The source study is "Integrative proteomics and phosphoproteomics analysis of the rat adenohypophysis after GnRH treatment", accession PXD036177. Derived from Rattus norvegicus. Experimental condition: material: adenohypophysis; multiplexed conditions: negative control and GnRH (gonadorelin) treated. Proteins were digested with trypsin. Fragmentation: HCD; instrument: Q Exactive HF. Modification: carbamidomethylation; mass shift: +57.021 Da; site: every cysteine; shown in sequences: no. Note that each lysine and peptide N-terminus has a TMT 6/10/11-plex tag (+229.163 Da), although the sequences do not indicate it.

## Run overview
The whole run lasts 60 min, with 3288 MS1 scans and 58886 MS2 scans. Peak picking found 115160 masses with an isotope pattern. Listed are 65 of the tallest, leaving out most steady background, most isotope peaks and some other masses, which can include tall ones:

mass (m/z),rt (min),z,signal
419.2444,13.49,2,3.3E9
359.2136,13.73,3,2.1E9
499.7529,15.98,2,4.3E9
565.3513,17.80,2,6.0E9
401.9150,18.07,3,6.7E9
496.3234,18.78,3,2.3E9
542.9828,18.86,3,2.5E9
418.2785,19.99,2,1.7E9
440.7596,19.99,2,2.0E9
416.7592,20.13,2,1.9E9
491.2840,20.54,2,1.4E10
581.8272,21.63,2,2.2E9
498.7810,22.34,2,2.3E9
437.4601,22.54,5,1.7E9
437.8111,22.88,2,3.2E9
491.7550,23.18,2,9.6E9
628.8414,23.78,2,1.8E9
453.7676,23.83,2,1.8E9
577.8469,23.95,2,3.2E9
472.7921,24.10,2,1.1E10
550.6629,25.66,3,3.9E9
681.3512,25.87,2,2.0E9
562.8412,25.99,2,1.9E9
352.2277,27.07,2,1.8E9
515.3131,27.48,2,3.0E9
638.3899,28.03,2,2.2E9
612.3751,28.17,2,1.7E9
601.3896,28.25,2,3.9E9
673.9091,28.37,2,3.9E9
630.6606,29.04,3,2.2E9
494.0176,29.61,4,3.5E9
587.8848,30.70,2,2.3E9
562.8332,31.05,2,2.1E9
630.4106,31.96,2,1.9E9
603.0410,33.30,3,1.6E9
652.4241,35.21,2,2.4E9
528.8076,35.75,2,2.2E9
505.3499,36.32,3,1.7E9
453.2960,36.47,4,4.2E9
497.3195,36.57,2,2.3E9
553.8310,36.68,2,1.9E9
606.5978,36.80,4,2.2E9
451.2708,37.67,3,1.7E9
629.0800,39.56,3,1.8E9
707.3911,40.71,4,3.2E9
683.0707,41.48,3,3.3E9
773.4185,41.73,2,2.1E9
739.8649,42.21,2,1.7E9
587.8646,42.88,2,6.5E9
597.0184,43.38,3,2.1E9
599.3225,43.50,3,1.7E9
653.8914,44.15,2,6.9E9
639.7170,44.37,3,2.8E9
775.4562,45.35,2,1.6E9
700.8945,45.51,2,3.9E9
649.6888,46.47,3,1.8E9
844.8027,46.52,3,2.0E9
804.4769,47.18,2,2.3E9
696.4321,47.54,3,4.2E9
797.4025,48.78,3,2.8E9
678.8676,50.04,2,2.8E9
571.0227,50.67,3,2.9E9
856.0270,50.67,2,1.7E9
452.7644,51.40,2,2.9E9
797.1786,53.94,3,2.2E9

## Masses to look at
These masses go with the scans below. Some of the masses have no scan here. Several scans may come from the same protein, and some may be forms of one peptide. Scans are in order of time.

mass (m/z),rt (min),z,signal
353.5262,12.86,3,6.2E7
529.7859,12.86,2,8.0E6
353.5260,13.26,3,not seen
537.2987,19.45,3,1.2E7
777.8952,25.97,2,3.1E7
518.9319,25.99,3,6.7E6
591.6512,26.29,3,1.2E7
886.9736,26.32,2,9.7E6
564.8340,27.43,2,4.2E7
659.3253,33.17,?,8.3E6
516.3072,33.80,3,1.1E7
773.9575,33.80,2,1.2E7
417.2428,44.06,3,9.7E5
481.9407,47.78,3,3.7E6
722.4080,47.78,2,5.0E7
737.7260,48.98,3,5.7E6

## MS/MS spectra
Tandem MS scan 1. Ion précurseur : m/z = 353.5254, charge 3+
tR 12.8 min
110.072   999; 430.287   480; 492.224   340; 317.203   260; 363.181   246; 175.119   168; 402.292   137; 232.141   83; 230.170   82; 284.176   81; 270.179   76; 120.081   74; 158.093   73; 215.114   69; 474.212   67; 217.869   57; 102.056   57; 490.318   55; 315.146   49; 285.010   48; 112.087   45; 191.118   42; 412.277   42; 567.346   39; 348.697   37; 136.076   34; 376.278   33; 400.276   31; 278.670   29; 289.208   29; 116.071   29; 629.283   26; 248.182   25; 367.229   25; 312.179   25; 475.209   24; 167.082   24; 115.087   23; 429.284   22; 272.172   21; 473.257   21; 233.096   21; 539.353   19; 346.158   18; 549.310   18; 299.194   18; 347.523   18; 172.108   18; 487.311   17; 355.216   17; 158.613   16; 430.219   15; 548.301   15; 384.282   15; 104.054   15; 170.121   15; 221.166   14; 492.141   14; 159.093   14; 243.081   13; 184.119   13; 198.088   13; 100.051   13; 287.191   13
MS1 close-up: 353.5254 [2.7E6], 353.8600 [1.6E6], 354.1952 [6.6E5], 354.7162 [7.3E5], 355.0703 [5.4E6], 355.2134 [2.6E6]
Peptide call: SLHEMGR 0.99
Source protein: Methylthioribose-1-phosphate isomerase (Mri1, Q5HZE4)
What each peak is: immonium H at 110.07; b2 at 430.29; y4 at 492.22; b1 at 317.20; y3 at 363.18; y1 at 175.12; a2 at 402.29; y2 at 232.14; tag ion at 230.17; b3(2+) at 284.18; y1-NH3 at 158.09; y2-NH3 at 215.11; y4-H2O at 474.21; immonium E at 102.06; y5(2+) at 315.15; immonium R-NH3 at 112.09; b2-H2O at 412.28; b3 at 567.35; b4(2+) at 348.70; a1 at 289.21; y5 at 629.28; a3 at 539.35; y3-NH3 at 346.16; p-H2O(3+) at 347.52; immonium M at 104.05

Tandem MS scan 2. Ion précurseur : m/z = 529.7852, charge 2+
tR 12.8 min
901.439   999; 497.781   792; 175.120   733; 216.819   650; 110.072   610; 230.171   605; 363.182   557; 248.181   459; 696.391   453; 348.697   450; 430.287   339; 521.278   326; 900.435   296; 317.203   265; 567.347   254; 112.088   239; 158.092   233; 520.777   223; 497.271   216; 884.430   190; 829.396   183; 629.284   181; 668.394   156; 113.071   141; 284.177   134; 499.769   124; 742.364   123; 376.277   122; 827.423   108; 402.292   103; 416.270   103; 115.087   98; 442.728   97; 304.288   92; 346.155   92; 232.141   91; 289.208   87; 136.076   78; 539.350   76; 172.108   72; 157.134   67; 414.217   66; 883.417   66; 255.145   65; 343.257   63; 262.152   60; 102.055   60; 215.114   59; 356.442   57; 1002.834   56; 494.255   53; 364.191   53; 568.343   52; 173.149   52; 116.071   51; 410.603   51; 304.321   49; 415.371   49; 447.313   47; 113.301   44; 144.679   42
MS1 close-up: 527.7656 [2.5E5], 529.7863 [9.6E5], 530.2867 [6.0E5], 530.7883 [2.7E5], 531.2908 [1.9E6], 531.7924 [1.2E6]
Same neutral mass as scan 1, in a different charge state and at about the same time. Shared peaks include that scan's b1, b2, b3, b4(2+), y1, y2, y3 and y5.
Peptide call: SLHEMGR 0.99
Source protein: Methylthioribose-1-phosphate isomerase (Mri1, Q5HZE4)
What each peak is: y1 at 175.12; immonium H at 110.07; tag ion at 230.17; y3 at 363.18; b4 at 696.39; b4(2+) at 348.70; b2 at 430.29; p-NH3(2+) at 521.28; b1 at 317.20; b3 at 567.35; immonium R-NH3 at 112.09; y1-NH3 at 158.09; p-H2O(2+) at 520.78; y5 at 629.28; a4 at 668.39; y6 at 742.36; b5 at 827.42; a2 at 402.29; b6(2+) at 442.73; y3-NH3 at 346.16; y2 at 232.14; a1 at 289.21; a3 at 539.35; b5(2+) at 414.22; immonium E at 102.06; y2-NH3 at 215.11

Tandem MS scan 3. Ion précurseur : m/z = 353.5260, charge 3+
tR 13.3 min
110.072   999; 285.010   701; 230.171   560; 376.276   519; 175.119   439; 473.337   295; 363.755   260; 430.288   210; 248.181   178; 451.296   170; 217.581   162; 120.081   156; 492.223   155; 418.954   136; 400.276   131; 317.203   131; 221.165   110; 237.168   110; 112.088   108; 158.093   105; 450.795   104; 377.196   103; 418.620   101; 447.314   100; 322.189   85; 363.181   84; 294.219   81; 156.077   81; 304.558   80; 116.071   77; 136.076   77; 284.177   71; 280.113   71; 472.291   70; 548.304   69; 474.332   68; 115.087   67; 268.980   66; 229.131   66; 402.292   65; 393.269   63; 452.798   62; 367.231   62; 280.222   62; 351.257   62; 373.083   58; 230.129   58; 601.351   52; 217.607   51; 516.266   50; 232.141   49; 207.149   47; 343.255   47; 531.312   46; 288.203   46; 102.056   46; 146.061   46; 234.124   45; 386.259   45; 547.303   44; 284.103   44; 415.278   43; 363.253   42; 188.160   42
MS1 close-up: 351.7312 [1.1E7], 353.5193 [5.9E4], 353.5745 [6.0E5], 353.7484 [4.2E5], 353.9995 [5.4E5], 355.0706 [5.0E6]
Same neutral mass as scan 2, at another charge and at about the same time. Shared peaks include that scan's b1, b2, y1, y2 and y3.
Peptide call: SLHEMGR 0.99
Source protein: Methylthioribose-1-phosphate isomerase (Mri1, Q5HZE4)
What each peak is: immonium H at 110.07; tag ion at 230.17; y1 at 175.12; b2 at 430.29; y4 at 492.22; b1 at 317.20; immonium R-NH3 at 112.09; y1-NH3 at 158.09; y3 at 363.18; b3(2+) at 284.18; a2 at 402.29; y2 at 232.14; immonium E at 102.06

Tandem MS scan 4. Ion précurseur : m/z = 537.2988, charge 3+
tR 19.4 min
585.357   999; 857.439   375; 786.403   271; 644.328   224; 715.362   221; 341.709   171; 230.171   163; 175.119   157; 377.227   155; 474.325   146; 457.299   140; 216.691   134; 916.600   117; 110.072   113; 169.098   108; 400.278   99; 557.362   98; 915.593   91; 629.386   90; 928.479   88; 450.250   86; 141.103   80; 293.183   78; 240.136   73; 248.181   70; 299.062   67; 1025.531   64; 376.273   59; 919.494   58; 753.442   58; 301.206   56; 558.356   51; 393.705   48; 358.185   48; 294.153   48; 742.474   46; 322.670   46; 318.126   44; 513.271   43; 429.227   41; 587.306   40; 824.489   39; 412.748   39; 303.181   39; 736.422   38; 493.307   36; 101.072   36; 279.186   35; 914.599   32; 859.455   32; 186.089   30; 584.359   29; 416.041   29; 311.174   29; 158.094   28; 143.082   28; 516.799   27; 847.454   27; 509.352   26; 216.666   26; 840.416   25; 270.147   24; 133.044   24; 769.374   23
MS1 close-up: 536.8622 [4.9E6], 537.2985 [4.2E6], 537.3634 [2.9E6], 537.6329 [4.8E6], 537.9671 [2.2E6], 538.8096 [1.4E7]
Peptide call: AVGQPAAAAGHFQR 0.99
Source protein: 40-kDa huntingtin-associated protein (F8a1, M0RDU0)
What each peak is: b4 at 585.36; y8 at 857.44; y7 at 786.40; y5 at 644.33; y6 at 715.36; tag ion at 230.17; y1 at 175.12; b3 at 457.30; immonium H at 110.07; internal-PA at 169.10; b2 at 400.28; a4 at 557.36; y9 at 928.48; y3 at 450.25; internal-PA-CO at 141.10; internal-PAA at 240.14; y10 at 1025.53; b6 at 753.44; b1 at 301.21; y7(2+) at 393.71; y6(2+) at 358.19; y4(2+) at 294.15; y5(2+) at 322.67; y10(2+) at 513.27; y8(2+) at 429.23; y4 at 587.31; b7 at 824.49; y2 at 303.18; b6-NH3 at 736.42; immonium Q at 101.07; internal-GQ at 186.09; internal-PAAA at 311.17; y1-NH3 at 158.09; internal-AA at 143.08; y8-NH3 at 840.42; y7-NH3 at 769.37

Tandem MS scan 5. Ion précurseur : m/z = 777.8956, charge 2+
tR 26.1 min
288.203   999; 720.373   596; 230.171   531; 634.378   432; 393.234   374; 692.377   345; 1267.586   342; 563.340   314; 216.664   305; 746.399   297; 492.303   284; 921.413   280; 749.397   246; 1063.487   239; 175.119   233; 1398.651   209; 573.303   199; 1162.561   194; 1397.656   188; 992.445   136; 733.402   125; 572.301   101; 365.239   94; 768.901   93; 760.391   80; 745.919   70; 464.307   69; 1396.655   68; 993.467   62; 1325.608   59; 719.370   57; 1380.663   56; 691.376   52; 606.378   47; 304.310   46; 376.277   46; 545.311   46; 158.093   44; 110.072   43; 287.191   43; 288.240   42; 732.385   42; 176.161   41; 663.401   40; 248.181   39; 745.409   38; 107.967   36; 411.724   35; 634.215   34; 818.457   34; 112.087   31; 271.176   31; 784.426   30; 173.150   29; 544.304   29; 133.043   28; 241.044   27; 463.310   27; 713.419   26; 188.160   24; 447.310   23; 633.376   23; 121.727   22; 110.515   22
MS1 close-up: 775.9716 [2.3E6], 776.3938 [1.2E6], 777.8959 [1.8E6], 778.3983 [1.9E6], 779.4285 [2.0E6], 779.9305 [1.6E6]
Peptide call: YVAAPSSSCDLR 0.99
Source protein: Methylthioribose-1-phosphate isomerase (Mri1, Q5HZE4)
What each peak is: y2 at 288.20; tag ion at 230.17; b4 at 634.38; b1 at 393.23; b10 at 1267.59; b3 at 563.34; b2 at 492.30; y8 at 921.41; y10 at 1063.49; y1 at 175.12; y11 at 1162.56; y9 at 992.45; a1 at 365.24; a2 at 464.31; b11 at 1380.66; a4 at 606.38; y1-NH3 at 158.09; internal-PSSSCD at 634.22; b6 at 818.46; immonium R-NH3 at 112.09; y2-NH3 at 271.18; immonium C(cam) at 133.04; b5-H2O at 713.42

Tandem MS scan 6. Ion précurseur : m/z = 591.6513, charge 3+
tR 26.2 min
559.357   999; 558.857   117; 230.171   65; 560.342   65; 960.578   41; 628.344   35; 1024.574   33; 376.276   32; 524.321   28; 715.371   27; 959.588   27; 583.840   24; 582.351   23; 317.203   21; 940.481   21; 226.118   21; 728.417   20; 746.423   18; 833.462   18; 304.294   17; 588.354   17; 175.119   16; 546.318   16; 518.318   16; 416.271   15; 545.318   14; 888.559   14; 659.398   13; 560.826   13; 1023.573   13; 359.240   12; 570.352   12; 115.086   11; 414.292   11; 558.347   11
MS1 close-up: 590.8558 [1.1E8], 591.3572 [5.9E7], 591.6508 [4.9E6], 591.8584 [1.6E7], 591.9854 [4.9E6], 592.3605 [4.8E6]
Peptide call: AISSASSPQSPGDALR 0.90
Source protein: Zinc finger RNA-binding protein (Zfr, Q562A2)
What each peak is: tag ion at 230.17; y6 at 628.34; y7 at 715.37; y9 at 940.48; b6-H2O at 728.42; b6 at 746.42; b7 at 833.46; b4 at 588.35; y1 at 175.12; b5 at 659.40; y3 at 359.24; b4-H2O at 570.35; b2 at 414.29

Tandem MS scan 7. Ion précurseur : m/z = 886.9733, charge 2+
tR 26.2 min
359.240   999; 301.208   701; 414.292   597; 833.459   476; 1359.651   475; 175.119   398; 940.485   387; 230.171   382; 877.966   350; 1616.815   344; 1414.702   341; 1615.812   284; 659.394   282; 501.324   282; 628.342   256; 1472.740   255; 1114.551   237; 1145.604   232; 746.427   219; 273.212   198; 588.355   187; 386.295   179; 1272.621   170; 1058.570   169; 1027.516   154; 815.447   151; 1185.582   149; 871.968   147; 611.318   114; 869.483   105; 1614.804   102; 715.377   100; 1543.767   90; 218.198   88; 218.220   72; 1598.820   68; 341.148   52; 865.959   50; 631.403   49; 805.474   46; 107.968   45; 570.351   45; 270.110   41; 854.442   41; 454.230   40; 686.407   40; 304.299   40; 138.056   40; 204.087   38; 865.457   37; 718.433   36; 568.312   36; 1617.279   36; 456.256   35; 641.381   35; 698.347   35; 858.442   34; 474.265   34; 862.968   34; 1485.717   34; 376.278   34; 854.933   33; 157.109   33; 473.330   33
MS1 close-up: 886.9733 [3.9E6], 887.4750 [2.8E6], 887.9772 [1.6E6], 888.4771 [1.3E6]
Same neutral mass as scan 6, in a different charge state and at about the same time. The peaks in common include scan 6's b5, b6, b7, y1, y3, y6, y7 and y9.
Peptide call: AISSASSPQSPGDALR 0.99
Source protein: Zinc finger RNA-binding protein (Zfr, Q562A2)
What each peak is: y3 at 359.24; b1 at 301.21; b2 at 414.29; b7 at 833.46; y14 at 1359.65; y1 at 175.12; y9 at 940.49; tag ion at 230.17; p-H2O(2+) at 877.97; b13 at 1414.70; b5 at 659.39; b3 at 501.32; y6 at 628.34; y15 at 1472.74; y11 at 1114.55; b10 at 1145.60; b6 at 746.43; a1 at 273.21; b4 at 588.36; a2 at 386.30; y13 at 1272.62; b9 at 1058.57; y10 at 1027.52; b7-H2O at 815.45; y12 at 1185.58; y6-NH3 at 611.32; y7 at 715.38; b15 at 1598.82; internal-PGDA at 341.15; a5 at 631.40; b4-H2O at 570.35; internal-PGD at 270.11; internal-PGDAL at 454.23; a6 at 718.43; y4-H2O at 456.26; b5-H2O at 641.38; y7-NH3 at 698.35; y4 at 474.27; y1-H2O at 157.11; a3 at 473.33

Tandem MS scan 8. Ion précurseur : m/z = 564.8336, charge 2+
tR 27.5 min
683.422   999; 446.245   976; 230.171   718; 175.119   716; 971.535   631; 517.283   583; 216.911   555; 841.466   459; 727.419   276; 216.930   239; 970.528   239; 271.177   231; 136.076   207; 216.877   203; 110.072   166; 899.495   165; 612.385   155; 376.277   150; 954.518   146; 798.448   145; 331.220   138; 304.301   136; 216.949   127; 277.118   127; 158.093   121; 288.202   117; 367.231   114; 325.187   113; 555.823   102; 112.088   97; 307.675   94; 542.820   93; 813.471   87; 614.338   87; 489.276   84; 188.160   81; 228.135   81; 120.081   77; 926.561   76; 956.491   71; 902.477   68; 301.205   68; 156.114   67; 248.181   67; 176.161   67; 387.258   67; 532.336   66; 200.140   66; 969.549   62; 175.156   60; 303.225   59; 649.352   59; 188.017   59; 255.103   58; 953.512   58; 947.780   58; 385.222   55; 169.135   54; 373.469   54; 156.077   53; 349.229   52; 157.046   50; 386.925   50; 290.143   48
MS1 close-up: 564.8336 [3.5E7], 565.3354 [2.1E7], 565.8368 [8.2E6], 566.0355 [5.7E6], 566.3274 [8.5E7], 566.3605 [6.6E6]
Peptide call: TDAPLNIR 0.99
Source protein: Heat shock protein 75 kDa, mitochondrial (Trap1, Q5XHZ0)
What each peak is: y6 at 683.42; b2 at 446.25; tag ion at 230.17; y1 at 175.12; b3 at 517.28; b6 at 841.47; b5 at 727.42; y2-NH3 at 271.18; y5 at 612.39; y7 at 798.45; b1 at 331.22; y1-NH3 at 158.09; y2 at 288.20; internal-PLN at 325.19; p-H2O(2+) at 555.82; immonium R-NH3 at 112.09; a6 at 813.47; b4 at 614.34; internal-LN at 228.14; internal-LN-CO at 200.14; a1 at 303.23; y3-NH3 at 385.22

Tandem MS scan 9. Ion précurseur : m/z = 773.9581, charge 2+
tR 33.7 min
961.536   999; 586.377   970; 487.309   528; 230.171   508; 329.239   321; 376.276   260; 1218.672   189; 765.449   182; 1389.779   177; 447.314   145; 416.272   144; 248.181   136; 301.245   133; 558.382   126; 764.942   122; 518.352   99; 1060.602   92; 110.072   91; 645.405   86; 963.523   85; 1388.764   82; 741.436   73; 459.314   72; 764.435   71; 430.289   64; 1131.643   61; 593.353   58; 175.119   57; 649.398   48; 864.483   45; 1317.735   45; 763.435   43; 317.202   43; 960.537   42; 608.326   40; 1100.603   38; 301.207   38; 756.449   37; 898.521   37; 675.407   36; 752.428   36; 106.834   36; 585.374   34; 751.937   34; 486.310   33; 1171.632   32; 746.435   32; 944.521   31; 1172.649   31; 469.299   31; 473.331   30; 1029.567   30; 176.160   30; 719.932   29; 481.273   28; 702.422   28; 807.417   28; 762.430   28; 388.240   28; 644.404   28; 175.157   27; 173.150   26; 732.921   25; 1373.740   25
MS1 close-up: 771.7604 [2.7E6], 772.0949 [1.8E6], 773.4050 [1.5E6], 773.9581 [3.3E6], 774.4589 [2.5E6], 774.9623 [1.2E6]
Peptide call: VSAVPTNMAAK 0.99
Source protein: Zinc finger RNA-binding protein (Zfr, Q562A2)
What each peak is: y7 at 961.54; b4 at 586.38; b3 at 487.31; tag ion at 230.17; b1 at 329.24; y1 at 376.28; y10 at 1218.67; p-NH3(2+) at 765.45; y2 at 447.31; b2 at 416.27; a1 at 301.25; a4 at 558.38; y3 at 518.35; y8 at 1060.60; a3 at 459.31; y2-NH3 at 430.29; y9 at 1131.64; y4 at 649.40; y6 at 864.48; y5 at 763.44; b9 at 1100.60; b7 at 898.52; b10 at 1171.63; b3-H2O at 469.30; b8 at 1029.57; y7(2+) at 481.27

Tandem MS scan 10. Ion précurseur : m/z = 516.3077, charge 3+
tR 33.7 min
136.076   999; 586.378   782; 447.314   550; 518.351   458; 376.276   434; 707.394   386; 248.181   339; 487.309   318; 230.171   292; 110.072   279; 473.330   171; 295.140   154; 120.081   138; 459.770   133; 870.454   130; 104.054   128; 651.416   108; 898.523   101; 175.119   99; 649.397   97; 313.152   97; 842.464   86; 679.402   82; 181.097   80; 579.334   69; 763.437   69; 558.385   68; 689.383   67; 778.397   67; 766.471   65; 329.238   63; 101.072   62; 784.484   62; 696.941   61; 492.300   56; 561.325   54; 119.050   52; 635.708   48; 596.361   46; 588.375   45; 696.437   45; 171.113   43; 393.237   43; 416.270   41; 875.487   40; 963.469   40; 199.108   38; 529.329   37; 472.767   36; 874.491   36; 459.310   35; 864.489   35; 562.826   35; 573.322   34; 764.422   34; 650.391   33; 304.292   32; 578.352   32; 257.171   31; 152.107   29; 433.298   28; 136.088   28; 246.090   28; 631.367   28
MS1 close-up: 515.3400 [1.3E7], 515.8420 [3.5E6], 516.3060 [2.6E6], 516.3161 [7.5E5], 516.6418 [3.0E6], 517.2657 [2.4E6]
Same neutral mass as scan 9, at another charge and at about the same time. Recurring here: that scan's b4, b7, y1, y2, y3, y4, y5 and y6.
Peptide call: VSAVPTNMAAK 0.99
Source protein: Zinc finger RNA-binding protein (Zfr, Q562A2)
What each peak is: b4 at 586.38; y2 at 447.31; y3 at 518.35; y1 at 376.28; b3 at 487.31; tag ion at 230.17; internal-PTN-H2O at 295.14; immonium M at 104.05; b7 at 898.52; y4 at 649.40; internal-PTN at 313.15; y5 at 763.44; a4 at 558.39; b6-H2O at 766.47; b1 at 329.24; b6 at 784.48; b2 at 416.27; a3 at 459.31; y6 at 864.49

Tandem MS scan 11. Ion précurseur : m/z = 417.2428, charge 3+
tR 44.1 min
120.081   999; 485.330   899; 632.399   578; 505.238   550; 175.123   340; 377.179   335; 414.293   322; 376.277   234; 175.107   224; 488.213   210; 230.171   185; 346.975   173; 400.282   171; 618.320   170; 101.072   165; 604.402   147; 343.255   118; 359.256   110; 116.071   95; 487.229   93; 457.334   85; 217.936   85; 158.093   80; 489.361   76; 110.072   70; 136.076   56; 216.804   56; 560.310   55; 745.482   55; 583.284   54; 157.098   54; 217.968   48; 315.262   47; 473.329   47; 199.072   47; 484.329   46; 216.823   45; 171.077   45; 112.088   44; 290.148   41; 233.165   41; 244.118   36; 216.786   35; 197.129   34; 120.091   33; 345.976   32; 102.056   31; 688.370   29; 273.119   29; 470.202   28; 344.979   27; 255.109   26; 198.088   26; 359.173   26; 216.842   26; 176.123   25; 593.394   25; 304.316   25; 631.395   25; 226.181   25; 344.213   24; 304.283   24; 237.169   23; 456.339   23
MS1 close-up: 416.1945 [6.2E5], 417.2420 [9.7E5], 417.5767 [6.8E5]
Peptide call: IAAFLQSDR 0.99
Source protein: Glutathione S-transferase Mu 5 (Gstm5, Q9Z1B2)
What each peak is: immonium F at 120.08; b3 at 485.33; b4 at 632.40; y4 at 505.24; y3 at 377.18; b2 at 414.29; y4-NH3 at 488.21; tag ion at 230.17; y5 at 618.32; immonium Q at 101.07; a4 at 604.40; b1 at 343.26; y4-H2O at 487.23; a3 at 457.33; y1-NH3 at 158.09; b5 at 745.48; a1 at 315.26; immonium R-NH3 at 112.09; y2 at 290.15; y4-H2O(2+) at 244.12; y2-NH3 at 273.12

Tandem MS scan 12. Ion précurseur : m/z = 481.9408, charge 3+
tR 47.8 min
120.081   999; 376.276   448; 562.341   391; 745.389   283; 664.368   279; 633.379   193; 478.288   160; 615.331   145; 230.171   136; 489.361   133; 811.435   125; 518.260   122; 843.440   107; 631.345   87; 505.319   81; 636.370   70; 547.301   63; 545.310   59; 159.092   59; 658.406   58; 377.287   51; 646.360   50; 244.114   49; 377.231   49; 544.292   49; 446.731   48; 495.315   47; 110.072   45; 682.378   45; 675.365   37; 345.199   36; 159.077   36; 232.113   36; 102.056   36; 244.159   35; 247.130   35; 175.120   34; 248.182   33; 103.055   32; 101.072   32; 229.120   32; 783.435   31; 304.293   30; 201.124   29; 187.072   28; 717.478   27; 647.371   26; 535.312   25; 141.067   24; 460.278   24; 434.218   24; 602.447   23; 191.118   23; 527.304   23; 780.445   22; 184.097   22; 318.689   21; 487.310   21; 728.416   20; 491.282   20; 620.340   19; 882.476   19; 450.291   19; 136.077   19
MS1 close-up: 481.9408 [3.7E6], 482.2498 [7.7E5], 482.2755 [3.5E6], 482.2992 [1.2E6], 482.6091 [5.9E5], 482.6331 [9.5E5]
Peptide call: FTWFAGEK 0.99
Source protein: Glutathione S-transferase Mu 5 (Gstm5, Q9Z1B2)
What each peak is: immonium F at 120.08; y1 at 376.28; y3 at 562.34; b3 at 664.37; y4 at 633.38; b2 at 478.29; tag ion at 230.17; b4 at 811.44; y2 at 505.32; a3 at 636.37; y3-NH3 at 545.31; immonium W at 159.09; b3-H2O at 646.36; internal-GE-CO at 159.08; immonium E at 102.06; y2-H2O(2+) at 244.16; internal-GE at 187.07; b2-H2O at 460.28; y5 at 780.45; y2-H2O at 487.31; b5 at 882.48; a2 at 450.29

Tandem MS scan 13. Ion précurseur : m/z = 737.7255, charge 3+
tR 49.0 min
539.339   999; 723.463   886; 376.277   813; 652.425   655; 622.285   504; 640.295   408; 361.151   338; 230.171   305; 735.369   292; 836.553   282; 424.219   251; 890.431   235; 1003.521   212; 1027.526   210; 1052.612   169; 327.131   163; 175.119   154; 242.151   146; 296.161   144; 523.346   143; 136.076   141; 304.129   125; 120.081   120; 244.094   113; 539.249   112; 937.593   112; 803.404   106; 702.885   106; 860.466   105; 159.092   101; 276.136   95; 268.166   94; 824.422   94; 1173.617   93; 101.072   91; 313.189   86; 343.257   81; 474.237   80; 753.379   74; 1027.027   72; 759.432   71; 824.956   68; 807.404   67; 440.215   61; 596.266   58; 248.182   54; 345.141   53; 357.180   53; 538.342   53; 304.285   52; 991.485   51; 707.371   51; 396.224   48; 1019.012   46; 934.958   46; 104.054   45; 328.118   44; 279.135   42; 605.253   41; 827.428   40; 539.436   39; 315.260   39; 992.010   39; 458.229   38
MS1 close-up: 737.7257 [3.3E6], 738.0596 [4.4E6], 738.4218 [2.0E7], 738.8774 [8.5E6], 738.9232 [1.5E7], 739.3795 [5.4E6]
Peptide call: LSEKETEELMAWMR 0.90
Source protein: Heat shock protein 75 kDa, mitochondrial (Trap1, Q5XHZ0)
What each peak is: tag ion at 230.17; y1 at 175.12; b8(2+) at 702.89; b11(2+) at 860.47; immonium W at 159.09; b1 at 343.26; b9(2+) at 759.43; b10(2+) at 824.96; y6 at 807.40; b13(2+) at 1019.01; y13(2+) at 934.96; immonium M at 104.05; a1 at 315.26

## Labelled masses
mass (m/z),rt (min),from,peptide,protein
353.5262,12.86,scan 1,SLHEMGR,Mri1
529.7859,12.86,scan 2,SLHEMGR,Mri1
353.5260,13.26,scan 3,SLHEMGR,Mri1
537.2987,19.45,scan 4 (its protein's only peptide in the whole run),AVGQPAAAAGHFQR,F8a1 (rests on one peptide)
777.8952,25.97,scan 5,YVAAPSSSCDLR,Mri1
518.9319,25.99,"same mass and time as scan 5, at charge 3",YVAAPSSSCDLR,Mri1
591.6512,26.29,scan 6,AISSASSPQSPGDALR,Zfr
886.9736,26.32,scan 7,AISSASSPQSPGDALR,Zfr
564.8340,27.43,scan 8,TDAPLNIR,Trap1
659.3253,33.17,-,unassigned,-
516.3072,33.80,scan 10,VSAVPTNMAAK,Zfr
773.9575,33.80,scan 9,VSAVPTNMAAK,Zfr
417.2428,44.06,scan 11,IAAFLQSDR,Gstm5
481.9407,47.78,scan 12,FTWFAGEK,Gstm5
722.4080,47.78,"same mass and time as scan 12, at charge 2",FTWFAGEK,Gstm5
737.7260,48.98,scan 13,LSEKETEELMAWMR,Trap1

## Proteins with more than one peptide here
- Scans 1, 2, 3 and 5: 2 peptides of Methylthioribose-1-phosphate isomerase (Mri1, Q5HZE4). These scans cover residues 187-193 and 277-288 of its 369 residues.
- Scans 6, 7, 9 and 10: 2 peptides of Zinc finger RNA-binding protein (Zfr, Q562A2). These scans cover residues 483-493 and 953-968 of its 1073 residues.
- Scans 8 and 13: 2 peptides of Heat shock protein 75 kDa, mitochondrial (Trap1, Q5XHZ0). These scans cover residues 335-342 and 576-589 of its 706 residues.
- Scans 11 and 12: 2 peptides of Glutathione S-transferase Mu 5 (Gstm5, Q9Z1B2). These scans cover residues 149-156 and 198-206 of its 225 residues.